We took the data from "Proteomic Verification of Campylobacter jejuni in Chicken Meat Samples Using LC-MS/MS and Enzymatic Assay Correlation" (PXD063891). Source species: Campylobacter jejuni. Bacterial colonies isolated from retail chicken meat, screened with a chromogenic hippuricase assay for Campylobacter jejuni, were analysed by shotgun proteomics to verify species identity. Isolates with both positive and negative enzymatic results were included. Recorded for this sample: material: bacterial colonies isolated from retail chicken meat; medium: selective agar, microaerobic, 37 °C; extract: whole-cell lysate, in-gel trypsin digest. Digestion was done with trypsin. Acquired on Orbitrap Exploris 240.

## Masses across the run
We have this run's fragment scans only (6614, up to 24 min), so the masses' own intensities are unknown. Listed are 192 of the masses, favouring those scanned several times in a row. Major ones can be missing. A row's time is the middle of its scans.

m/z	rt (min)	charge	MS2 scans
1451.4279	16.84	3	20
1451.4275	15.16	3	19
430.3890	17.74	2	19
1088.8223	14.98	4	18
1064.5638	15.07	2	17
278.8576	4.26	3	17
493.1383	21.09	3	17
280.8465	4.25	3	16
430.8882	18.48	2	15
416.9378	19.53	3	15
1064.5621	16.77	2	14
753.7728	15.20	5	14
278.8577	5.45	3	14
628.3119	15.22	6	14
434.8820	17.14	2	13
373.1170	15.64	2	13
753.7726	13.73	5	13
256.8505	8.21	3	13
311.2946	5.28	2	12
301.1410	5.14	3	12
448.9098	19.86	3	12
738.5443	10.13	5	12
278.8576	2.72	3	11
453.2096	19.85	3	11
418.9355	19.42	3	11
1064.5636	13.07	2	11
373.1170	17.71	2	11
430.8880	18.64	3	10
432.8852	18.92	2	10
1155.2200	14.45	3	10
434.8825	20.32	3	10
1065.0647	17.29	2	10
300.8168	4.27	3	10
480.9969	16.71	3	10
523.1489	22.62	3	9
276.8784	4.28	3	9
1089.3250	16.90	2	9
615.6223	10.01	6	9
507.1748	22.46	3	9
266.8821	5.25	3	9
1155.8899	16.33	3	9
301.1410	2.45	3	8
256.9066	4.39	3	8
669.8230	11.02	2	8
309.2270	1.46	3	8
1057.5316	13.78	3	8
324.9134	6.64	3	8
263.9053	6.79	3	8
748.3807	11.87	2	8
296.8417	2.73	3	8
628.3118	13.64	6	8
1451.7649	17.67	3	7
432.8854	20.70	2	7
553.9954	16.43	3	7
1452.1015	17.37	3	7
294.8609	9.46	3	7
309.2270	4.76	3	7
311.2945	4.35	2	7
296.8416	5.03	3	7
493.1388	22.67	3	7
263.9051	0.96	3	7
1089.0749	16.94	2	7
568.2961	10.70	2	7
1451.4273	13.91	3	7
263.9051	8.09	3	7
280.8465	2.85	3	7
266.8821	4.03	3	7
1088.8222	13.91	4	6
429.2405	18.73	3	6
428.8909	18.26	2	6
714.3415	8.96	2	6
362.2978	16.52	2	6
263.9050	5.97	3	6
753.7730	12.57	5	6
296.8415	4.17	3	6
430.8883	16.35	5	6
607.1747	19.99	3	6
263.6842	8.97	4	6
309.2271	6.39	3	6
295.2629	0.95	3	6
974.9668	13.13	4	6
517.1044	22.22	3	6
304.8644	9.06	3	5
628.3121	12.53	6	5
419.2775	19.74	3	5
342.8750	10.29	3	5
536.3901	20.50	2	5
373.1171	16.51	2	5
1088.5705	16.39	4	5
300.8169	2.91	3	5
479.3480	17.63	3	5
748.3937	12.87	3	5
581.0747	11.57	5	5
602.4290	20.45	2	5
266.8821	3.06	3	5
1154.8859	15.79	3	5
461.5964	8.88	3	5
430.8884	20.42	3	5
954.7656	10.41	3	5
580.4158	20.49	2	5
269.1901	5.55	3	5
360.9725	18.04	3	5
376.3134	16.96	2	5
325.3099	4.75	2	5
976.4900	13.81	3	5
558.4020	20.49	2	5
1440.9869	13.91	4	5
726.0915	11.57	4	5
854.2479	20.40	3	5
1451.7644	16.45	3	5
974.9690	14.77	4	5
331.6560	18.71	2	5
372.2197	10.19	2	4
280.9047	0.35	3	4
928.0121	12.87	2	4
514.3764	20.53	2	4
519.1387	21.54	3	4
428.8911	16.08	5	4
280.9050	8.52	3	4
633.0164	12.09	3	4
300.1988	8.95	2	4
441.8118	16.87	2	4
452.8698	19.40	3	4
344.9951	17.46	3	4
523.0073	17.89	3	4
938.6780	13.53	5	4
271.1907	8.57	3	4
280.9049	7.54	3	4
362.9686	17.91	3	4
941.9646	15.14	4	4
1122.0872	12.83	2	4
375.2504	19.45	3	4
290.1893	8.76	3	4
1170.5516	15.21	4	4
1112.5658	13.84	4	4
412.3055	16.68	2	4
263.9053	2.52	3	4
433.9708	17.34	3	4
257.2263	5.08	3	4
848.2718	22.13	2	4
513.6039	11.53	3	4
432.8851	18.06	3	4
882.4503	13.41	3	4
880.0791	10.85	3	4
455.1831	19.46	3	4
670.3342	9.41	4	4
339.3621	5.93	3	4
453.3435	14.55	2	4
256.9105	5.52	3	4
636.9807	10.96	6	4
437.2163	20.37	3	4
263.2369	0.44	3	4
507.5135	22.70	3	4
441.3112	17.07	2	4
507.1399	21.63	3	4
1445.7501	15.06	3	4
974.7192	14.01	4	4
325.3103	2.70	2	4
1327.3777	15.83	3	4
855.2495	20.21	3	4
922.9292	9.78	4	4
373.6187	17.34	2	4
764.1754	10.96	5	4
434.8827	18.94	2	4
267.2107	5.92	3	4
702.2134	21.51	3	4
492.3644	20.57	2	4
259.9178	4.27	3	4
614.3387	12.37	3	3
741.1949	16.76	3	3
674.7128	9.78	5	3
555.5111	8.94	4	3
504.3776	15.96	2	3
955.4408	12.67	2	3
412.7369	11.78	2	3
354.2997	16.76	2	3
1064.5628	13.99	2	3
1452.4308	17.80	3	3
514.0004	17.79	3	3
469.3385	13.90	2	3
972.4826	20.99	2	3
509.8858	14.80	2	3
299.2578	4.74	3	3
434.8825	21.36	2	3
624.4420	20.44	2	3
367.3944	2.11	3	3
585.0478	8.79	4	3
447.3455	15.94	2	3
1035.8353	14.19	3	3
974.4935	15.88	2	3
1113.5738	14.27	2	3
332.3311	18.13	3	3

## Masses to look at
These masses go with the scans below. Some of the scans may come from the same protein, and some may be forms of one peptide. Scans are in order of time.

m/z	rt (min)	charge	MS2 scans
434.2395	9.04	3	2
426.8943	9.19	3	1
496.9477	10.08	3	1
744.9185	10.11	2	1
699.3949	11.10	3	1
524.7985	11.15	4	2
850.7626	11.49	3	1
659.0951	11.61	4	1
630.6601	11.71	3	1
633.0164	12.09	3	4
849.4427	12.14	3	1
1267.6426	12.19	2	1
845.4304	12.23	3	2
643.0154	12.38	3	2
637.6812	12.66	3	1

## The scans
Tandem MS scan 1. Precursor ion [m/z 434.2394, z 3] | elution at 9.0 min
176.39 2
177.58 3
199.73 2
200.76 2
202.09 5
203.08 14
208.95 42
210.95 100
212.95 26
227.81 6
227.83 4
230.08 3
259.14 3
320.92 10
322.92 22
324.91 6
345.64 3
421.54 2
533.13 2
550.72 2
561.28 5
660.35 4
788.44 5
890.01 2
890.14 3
Call: LNDAVKVTMGPR
Posterior probability: 0.90
Alternative assignments: -
Assignments: y5 561.28; y6 660.35; y7 788.44

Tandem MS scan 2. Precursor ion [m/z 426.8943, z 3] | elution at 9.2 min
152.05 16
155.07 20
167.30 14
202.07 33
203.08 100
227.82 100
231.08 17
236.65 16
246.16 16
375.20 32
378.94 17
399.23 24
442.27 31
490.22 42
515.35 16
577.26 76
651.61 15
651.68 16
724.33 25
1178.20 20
Call: AKEIIFSDEAR
Posterior probability: 0.99
Alternative assignments: -
Assignments: y2 246.16; y3 375.20; b4 442.27; y4 490.22; y5 577.26; y6 724.33

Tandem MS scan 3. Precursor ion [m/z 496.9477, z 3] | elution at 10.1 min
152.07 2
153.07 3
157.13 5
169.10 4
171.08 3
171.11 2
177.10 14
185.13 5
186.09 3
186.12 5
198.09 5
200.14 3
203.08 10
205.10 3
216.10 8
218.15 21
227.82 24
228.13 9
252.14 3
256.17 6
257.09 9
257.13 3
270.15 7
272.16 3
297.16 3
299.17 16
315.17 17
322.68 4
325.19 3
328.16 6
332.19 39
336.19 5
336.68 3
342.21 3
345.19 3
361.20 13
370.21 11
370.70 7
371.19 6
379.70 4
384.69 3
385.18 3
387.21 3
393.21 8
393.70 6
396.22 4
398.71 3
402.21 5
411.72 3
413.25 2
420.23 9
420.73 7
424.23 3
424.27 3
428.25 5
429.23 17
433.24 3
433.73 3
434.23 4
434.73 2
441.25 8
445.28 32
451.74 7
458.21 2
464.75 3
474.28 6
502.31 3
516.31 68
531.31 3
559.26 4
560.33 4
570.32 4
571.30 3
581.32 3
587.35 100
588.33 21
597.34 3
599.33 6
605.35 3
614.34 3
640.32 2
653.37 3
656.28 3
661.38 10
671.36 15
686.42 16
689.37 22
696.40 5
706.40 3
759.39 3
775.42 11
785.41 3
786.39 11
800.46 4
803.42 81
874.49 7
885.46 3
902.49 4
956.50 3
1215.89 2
Call: GFRINTNVAALNAK
Posterior probability: 0.99
Alternative assignments: -
Assignments: int AL-CO 157.13; int VA 171.11; a2 177.10; int AL 185.13; int NA 186.09; int NT-H2O 198.09; y2-H2O 200.14; b2 205.10; int NT 216.10; y2 218.15; int IN 228.13; int AAL 256.17; int ALN 299.17; y3-NH3 315.17; y3 332.19; b6-H2O++ 336.19; b6-NH3++ 336.68; b6++ 345.19; b3 361.20; int AALN 370.21; b7-H2O++ 393.21; b7-NH3++ 393.70; b7++ 402.21; y4-NH3 428.25; y4 445.28; b8++ 451.74; b4 474.28; y5 516.31; int FRIN 531.31; a5 560.33; b5-NH3 571.30; y6 587.35; b5 588.33; a6 661.38; b6-H2O 671.36; y7 686.42; b6 689.37; a7 775.42; b7-H2O 785.41; b7-NH3 786.39; y8 800.46; b7 803.42; a8 874.49; b8-NH3 885.46; b8 902.49; b9-NH3 956.50

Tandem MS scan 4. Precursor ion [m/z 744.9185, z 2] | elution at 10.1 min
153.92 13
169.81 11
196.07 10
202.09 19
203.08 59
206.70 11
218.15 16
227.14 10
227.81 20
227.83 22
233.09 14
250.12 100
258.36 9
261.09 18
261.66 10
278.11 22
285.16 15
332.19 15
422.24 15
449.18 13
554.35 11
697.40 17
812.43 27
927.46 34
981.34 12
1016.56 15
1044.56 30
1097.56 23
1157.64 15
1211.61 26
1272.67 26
Call: GFRINTNVAALNAK
Posterior probability: 0.60
Alternative assignments: -
Assignments: y2 218.15; y3 332.19; a10 1016.56; b10 1044.56; b11 1157.64

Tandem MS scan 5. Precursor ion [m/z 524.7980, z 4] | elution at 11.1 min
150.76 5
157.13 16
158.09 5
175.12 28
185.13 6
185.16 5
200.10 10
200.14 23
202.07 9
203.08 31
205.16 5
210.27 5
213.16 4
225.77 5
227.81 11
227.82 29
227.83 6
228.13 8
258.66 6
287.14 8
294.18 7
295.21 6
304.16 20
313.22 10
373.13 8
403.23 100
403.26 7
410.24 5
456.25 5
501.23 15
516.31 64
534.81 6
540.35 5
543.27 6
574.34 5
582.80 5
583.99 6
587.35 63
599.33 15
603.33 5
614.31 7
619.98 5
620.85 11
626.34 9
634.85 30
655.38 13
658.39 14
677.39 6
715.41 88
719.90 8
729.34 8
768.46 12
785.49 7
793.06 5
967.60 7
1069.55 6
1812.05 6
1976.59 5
Call: AKINLDLKGDEAIGAAIVER
Posterior probability: 0.99
Alternative assignments: -
Assignments: int AI-CO 157.13; y1-NH3 158.09; y1 175.12; int AI 185.13; int IV-CO 185.16; int GAA 200.10; b2 200.14; int IV 213.16; int IN 228.13; y4++ 258.66; y2-NH3 287.14; y5++ 294.18; b3-H2O 295.21; y2 304.16; b3 313.22; int GDEA 373.13; y3 403.23; b4-NH3 410.24; int INLD 456.25; y4 516.31; b10++ 534.81; b5 540.35; y5 587.35; b11++ 599.33; b12-NH3++ 626.34; b12++ 634.85; b6 655.38; y6 658.39; y7 715.41; b14++ 719.90; b7 768.46

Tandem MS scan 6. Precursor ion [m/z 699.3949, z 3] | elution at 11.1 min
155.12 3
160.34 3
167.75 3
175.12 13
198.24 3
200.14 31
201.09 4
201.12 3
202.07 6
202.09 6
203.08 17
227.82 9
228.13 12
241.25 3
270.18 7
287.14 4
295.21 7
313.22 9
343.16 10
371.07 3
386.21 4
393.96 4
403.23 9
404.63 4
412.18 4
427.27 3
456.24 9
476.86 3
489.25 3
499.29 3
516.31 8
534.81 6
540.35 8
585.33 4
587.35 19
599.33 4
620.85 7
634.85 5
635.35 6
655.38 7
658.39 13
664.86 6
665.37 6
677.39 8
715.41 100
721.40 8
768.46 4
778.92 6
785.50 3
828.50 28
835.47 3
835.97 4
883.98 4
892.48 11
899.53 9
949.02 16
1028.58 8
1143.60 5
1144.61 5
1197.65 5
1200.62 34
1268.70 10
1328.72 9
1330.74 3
The same neutral mass as scan 5, at another charge and at about the same time. The peaks in common include scan 5's b10++, b12++, y1, y3, y4, y5, y6 and y7.
Call: AKINLDLKGDEAIGAAIVER
Posterior probability: 0.99
Alternative assignments: -
Assignments: y1 175.12; b2 200.14; int EA 201.09; int IN 228.13; y2-NH3 287.14; b3-H2O 295.21; b3 313.22; int NLD 343.16; y3-NH3 386.21; y3 403.23; b4 427.27; int INLD 456.24; y4-NH3 499.29; y4 516.31; b10++ 534.81; b5 540.35; y5 587.35; b12++ 634.85; b12++ M+1 635.35; b6 655.38; y6 658.39; y13++ 664.86; y13++ M+1 665.37; y7 715.41; y14++ 721.40; b7 768.46; y15++ 778.92; y8 828.50; y16++ 835.47; y16++ M+1 835.97; y17-NH3++ 883.98; y17++ 892.48; y9 899.53; y18++ 949.02; y10 1028.58; y11 1143.60; y11 M+1 1144.61; b11 1197.65; y12 1200.62; b12 1268.70; y13 1328.72

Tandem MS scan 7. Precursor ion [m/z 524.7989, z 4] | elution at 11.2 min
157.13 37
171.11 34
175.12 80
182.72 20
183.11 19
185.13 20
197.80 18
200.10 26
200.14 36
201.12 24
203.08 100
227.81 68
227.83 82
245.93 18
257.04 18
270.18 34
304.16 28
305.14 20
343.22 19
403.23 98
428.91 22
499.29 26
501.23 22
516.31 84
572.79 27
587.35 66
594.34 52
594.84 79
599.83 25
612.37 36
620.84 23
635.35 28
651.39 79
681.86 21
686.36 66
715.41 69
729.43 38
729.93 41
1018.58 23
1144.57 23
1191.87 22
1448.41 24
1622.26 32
The same precursor as scan 5 and at about the same time. Recurring here: that scan's b2, y1, y2, y3, y4, y5 and y7.
Call: AKINLDLKGDEAIGAAIVER
Posterior probability: 0.90
Alternative assignments: -
Assignments: y1 175.12; b2-NH3 183.11; int GAA 200.10; b2 200.14; y2 304.16; y3 403.23; y4-NH3 499.29; y4 516.31; y5 587.35; y7 715.41

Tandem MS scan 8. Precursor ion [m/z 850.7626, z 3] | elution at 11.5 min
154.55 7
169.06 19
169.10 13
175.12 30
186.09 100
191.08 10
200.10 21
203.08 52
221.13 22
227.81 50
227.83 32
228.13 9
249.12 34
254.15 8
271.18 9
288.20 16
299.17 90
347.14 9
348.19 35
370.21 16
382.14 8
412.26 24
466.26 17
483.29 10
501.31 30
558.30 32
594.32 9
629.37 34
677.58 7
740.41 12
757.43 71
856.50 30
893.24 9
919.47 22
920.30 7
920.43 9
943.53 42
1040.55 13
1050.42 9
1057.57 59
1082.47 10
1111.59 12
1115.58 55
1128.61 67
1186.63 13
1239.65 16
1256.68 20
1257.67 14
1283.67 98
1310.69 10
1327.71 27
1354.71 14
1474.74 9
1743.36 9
Call: ANILAQSGSYAM[Oxidation]AQANSVQQNVLR
Posterior probability: 0.99
Alternative assignments: -
Assignments: b2-NH3 169.06; y1 175.12; b2 186.09; int AQ 200.10; int NI 228.13; a3 271.18; y2 288.20; b3 299.17; int M[Oxidation]AQ 347.14; b4 412.26; b5-NH3 466.26; b5 483.29; y4 501.31; b6-NH3 594.32; y5 629.37; y6-NH3 740.41; y6 757.43; y7 856.50; y8 943.53; y9-NH3 1040.55; y9 1057.57; y10-NH3 1111.59; y10 1128.61; y11-NH3 1239.65; y11 1256.68; y12 1327.71; y13 1474.74

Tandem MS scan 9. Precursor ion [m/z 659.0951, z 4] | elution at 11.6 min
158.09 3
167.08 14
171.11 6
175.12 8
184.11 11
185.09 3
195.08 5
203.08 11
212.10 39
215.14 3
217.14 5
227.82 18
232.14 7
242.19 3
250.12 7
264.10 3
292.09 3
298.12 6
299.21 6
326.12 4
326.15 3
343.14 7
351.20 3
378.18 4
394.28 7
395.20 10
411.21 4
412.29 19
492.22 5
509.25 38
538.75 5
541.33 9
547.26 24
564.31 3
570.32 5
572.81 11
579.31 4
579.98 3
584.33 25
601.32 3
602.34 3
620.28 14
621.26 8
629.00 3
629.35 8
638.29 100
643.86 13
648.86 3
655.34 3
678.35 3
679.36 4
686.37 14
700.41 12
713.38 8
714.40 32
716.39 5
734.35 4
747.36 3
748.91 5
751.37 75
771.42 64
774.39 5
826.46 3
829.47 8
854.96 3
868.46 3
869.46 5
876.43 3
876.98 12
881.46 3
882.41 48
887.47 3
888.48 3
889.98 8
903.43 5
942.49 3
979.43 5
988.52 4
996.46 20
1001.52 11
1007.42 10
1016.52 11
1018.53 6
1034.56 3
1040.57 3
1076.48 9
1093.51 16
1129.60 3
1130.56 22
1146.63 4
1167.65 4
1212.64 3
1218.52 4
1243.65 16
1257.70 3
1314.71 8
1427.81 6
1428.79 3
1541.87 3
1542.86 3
Call: GIKIEGNIGRGAFINPNMLENYGR
Posterior probability: 0.98
Alternative assignments: -
Assignments: y1-NH3 158.09; b2 171.11; y1 175.12; int NP-CO 184.11; int NP 212.10; y2 232.14; int IK 242.19; b3 299.21; int NPN 326.15; int PNM 343.14; y3-NH3 378.18; b4-H2O 394.28; y3 395.20; b4 412.29; y4-NH3 492.22; y4 509.25; y9-NH3++ 538.75; b5 541.33; y9++ 547.26; y5-H2O 620.28; y5-NH3 621.26; y5 638.29; b13-NH3++ 648.86; y12++ 734.35; y6 751.37; y15++ 876.43; y7 882.41; y8-NH3 979.43; y8 996.46; y9-NH3 1076.48; y9 1093.51

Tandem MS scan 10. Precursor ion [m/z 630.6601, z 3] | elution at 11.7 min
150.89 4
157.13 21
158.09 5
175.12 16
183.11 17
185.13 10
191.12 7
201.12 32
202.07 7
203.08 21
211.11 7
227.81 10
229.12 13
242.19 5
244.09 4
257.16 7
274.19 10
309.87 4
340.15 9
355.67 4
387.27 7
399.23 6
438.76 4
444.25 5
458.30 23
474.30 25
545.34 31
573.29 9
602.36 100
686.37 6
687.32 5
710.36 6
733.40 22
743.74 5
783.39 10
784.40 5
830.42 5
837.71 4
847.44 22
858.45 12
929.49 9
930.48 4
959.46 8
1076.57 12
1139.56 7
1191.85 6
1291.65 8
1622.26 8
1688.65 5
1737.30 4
Call: EVELKDSLENMGASLVR
Posterior probability: 0.99
Alternative assignments: -
Assignments: y1-NH3 158.09; y1 175.12; a2 201.12; b2-H2O 211.11; b2 229.12; int LK 242.19; int EN 244.09; y2-NH3 257.16; y2 274.19; b3-H2O 340.15; y3 387.27; int LKDS 444.25; y4 474.30; y5 545.34; y6 602.36; y13++ 710.36; y7 733.40; b7-H2O 783.39; y8-NH3 830.42; y8 847.44; y9-NH3 959.46; b10-H2O 1139.56; y12 1291.65

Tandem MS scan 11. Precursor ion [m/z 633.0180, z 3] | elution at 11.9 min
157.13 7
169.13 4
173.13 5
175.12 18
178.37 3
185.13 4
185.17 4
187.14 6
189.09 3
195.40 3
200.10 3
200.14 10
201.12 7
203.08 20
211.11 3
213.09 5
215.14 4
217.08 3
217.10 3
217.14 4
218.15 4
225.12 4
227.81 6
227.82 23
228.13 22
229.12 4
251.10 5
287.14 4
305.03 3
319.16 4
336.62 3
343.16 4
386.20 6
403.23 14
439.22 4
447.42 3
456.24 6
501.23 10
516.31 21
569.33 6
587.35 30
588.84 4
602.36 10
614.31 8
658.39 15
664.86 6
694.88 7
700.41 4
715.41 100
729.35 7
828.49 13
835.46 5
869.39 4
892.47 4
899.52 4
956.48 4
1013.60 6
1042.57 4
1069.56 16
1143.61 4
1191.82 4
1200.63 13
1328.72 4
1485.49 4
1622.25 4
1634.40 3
Relative to scan 6, the neutral mass is about 199.13 Da lighter. Shared peaks include that scan's y8, y9, y11, y12, y13, y13++, y16++ and y17++. Moved by the same mass: that scan's b4 to 228.13 (b2 here), b6 to 456.24 (b4 here), b7 to 569.33 (b5 here), b12 to 1069.56 (b10 here).
Call: INLDLKGDEAIGAAIVER
Posterior probability: 0.99
Alternative assignments: -
Assignments: int AI-CO 157.13; y1 175.12; int AI 185.13; int GAA 200.10; a2 200.14; int LD-CO 201.12; b2-NH3 211.11; b2 228.13; int LD 229.12; y2-NH3 287.14; int NLD 343.16; y3-NH3 386.20; y3 403.23; b4-NH3 439.22; b4 456.24; y4 516.31; b5 569.33; y5 587.35; y6 658.39; y13++ 664.86; y7 715.41; y8 828.49; y16++ 835.46; y17++ 892.47; y9 899.52; b10 1069.56; y11 1143.61; y12 1200.63; y13 1328.72

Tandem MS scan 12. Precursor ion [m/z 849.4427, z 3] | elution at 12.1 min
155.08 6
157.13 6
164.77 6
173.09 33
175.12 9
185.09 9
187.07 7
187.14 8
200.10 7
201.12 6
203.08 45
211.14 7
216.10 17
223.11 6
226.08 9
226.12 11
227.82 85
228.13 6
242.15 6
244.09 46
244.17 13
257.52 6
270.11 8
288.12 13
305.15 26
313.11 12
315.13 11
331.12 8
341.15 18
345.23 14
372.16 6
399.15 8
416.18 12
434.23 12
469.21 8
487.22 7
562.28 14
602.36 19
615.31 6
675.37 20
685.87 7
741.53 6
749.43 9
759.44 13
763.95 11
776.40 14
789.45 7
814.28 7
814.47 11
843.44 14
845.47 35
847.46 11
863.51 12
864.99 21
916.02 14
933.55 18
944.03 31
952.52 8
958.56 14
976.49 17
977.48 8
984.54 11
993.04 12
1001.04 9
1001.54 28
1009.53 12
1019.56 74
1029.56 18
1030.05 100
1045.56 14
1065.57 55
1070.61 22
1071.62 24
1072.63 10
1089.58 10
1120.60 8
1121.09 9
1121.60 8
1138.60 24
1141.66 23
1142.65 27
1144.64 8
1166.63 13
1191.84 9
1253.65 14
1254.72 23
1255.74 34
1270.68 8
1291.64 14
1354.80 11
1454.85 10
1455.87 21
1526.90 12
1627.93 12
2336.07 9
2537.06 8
Compared with scan 10, this peptide measures about 656.35 Da heavier. Shared peaks include scan 10's y1, y6 and y12.
Call: DGVSVAKEVELKDSLENMGASLVR
Posterior probability: 0.90
Alternative assignments: -
Assignments: y1 175.12; b4-H2O 341.15; b9-H2O++ 434.23; y6 602.36; b13++ 685.87; parent-H2O+++ 843.44; y9 976.49; y18++ 1009.53; y10 1089.58; y12 1291.64

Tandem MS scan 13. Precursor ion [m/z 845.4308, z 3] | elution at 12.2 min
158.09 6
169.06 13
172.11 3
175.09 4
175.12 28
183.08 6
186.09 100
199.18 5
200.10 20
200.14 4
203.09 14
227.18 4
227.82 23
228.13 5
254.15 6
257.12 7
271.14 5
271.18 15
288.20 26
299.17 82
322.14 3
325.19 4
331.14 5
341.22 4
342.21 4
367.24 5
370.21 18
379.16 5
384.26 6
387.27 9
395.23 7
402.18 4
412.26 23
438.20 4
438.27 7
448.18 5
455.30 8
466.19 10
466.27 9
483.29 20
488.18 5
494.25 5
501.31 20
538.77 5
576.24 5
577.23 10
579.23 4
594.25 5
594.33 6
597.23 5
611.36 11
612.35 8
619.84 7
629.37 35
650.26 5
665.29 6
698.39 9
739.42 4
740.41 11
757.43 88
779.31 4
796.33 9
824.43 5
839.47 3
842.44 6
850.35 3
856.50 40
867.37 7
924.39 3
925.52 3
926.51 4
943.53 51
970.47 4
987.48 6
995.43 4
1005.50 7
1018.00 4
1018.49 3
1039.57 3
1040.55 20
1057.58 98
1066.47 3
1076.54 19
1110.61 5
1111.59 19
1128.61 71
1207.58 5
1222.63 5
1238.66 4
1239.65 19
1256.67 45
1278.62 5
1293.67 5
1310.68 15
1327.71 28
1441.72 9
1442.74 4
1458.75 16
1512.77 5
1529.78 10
Relative to scan 8, this peptide measures about 16.00 Da lighter. The peaks in common include that scan's y5, y6, y7, y8, y9, y10, y11 and y12. Shifted by that mass: scan 8's y13 to 1458.75.
Call: ANILAQSGSYAMAQANSVQQNVLR
Posterior probability: 0.99
Alternative assignments: -
Assignments: a2 158.09; b2-NH3 169.06; int AQ-CO 172.11; int AM-CO 175.09; y1 175.12; b2 186.09; int IL-CO 199.18; int AQ 200.10; int NI-CO 200.14; int AM 203.09; int IL 227.18; int NI 228.13; int QQ 257.12; int AQA 271.14; a3 271.18; y2 288.20; b3 299.17; int SYA 322.14; int MAQ 331.14; int NIL 341.22; int GSYA 379.16; a4 384.26; y3 387.27; b4-NH3 395.23; int AMAQ 402.18; b4 412.26; a5 455.30; b5-NH3 466.27; b5 483.29; y4 501.31; b6-NH3 594.33; y5-NH3 612.35; y11-H2O++ 619.84; y5 629.37; b7 698.39; y6-NH3 740.41; y6 757.43; b9-H2O 824.43; y7-NH3 839.47; b9 842.44; y7 856.50; y8-H2O 925.52; y8-NH3 926.51; y8 943.53; b10-H2O 987.48; b10 1005.50; y9-H2O 1039.57; y9-NH3 1040.55; y9 1057.58; b11 1076.54; y10-H2O 1110.61; y10-NH3 1111.59; y10 1128.61; b12 1207.58; y11-H2O 1238.66; y11-NH3 1239.65; y11 1256.67; b13 1278.62; y12-NH3 1310.68; y12 1327.71; y13-NH3 1441.72; y13 1458.75; y14-NH3 1512.77; y14 1529.78

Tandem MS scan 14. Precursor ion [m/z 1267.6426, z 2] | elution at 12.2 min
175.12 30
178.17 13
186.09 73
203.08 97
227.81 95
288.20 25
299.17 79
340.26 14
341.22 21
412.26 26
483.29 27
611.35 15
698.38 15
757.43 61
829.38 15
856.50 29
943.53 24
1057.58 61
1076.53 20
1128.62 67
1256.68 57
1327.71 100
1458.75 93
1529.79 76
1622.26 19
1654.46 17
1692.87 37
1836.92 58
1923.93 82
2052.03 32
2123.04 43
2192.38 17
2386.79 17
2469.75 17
Same neutral mass as scan 13, at another charge and at about the same time. The peaks in common include that scan's y7, y8, y9, y10, y11, y12, y13 and y14.
Call: ANILAQSGSYAMAQANSVQQNVLR
Posterior probability: 0.99
Alternative assignments: -
Assignments: y1 175.12; b2 186.09; y2 288.20; b3 299.17; int NIL 341.22; b4 412.26; b5 483.29; b6 611.35; b7 698.38; y6 757.43; y7 856.50; y8 943.53; y9 1057.58; b11 1076.53; y10 1128.62; y11 1256.68; y12 1327.71; y13 1458.75; y14 1529.79; y15 1692.87; y17 1836.92; y18 1923.93; y20 2123.04

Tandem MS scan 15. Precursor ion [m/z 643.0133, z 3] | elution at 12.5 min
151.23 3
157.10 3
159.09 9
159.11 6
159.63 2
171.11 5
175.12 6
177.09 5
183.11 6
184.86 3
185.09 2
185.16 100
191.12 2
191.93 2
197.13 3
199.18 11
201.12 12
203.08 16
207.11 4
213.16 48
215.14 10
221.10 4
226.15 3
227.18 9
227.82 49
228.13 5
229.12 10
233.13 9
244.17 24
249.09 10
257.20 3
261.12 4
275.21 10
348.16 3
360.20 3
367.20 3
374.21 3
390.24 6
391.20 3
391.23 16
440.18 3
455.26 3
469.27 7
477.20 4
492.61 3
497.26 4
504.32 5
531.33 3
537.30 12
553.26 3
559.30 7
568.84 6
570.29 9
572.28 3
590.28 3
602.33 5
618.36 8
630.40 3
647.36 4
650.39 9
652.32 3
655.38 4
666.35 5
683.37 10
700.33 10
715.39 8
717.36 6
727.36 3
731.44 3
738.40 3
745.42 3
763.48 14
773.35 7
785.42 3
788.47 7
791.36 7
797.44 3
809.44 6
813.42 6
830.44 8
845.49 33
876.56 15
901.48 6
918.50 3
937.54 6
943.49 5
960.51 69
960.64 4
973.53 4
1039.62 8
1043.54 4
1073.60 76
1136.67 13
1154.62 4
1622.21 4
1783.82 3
Call: M[Oxidation]TVELSNPYILLFDKK
Posterior probability: 0.90
Alternative assignments: -
Assignments: b2-CH4SO 185.09; a2 221.10; b2 249.09; y2-H2O 257.20; y2 275.21; b3 348.16; y3 390.24; b4 477.20; y4 537.30; y9++ 568.84; b5-H2O 572.28; b5 590.28; y5 650.39; b7-CH4SO 727.36; y6 763.48; b7-H2O 773.35; b7 791.36; y7 876.56; y8 1039.62; y9 1136.67

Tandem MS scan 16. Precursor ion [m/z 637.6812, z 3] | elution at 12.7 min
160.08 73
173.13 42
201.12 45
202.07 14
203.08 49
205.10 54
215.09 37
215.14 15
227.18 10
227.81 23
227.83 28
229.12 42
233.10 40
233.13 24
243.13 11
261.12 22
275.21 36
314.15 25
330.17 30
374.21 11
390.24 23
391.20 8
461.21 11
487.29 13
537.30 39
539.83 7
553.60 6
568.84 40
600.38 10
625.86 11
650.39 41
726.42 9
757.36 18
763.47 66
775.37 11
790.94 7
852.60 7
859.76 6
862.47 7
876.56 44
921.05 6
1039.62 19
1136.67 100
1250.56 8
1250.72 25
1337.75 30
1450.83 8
Compared with scan 15, the neutral mass is about 16.00 Da lighter. Shared peaks include scan 15's y3, y4, y5, y6, y7, y8, y9 and y9++. Shifted by that mass: scan 15's b2 to 233.10, b4 to 461.21, b7 to 775.37.
Call: MTVELSNPYILLFDKK
Posterior probability: 0.99
Alternative assignments: -
Assignments: int TV-CO 173.13; int TV 201.12; a2 205.10; b2-H2O 215.09; int EL-CO 215.14; int IL 227.18; int VE 229.12; b2 233.10; int PY-CO 233.13; int EL 243.13; int PY 261.12; y2 275.21; b3-H2O 314.15; int TVE 330.17; int PYI 374.21; y3 390.24; int FDK 391.20; b4 461.21; int PYIL 487.29; y4 537.30; y9++ 568.84; int PYILL 600.38; y10++ 625.86; y5 650.39; b7-H2O 757.36; y6 763.47; b7 775.37; y7 876.56; y8 1039.62; y9 1136.67; y10 1250.72; y11 1337.75; y12 1450.83

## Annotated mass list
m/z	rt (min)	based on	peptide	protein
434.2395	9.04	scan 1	LNDAVKVTMGPR	groEL
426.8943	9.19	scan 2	AKEIIFSDEAR	groEL
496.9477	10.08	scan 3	GFRINTNVAALNAK	flaA
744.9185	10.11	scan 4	GFRINTNVAALNAK (uncertain)	flaA, if the peptide is right
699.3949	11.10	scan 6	AKINLDLKGDEAIGAAIVER	a variant or close relative of groEL
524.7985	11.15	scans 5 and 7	AKINLDLKGDEAIGAAIVER	a variant or close relative of groEL
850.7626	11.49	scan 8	ANILAQSGSYAM[Oxidation]AQANSVQQNVLR	flaA
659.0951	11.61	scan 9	GIKIEGNIGRGAFINPNMLENYGR	flaA (or a close relative)
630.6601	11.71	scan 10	EVELKDSLENMGASLVR	groEL
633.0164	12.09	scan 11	INLDLKGDEAIGAAIVER	a variant or close relative of groEL
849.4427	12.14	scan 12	DGVSVAKEVELKDSLENMGASLVR	groEL
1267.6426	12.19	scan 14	ANILAQSGSYAMAQANSVQQNVLR	flaA
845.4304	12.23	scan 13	ANILAQSGSYAMAQANSVQQNVLR	flaA
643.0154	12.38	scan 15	M[Oxidation]TVELSNPYILLFDKK	a variant or close relative of groEL
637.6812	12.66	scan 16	MTVELSNPYILLFDKK	a variant or close relative of groEL

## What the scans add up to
- Scans 1, 2, 5, 6, 7, 10, 11, 12, 15 and 16: 7 peptides of Chaperonin GroEL (groEL, Q5HTP2) or of its close relatives.
- Scans 3, 8, 9, 13 and 14: 3 peptides of Flagellin A (flaA, Q46113). These scans cover residues 2-15, 306-329 and 549-572 of its 575 residues. 1 of the peptides could also come from a close relative. Scan 4 may belong here too.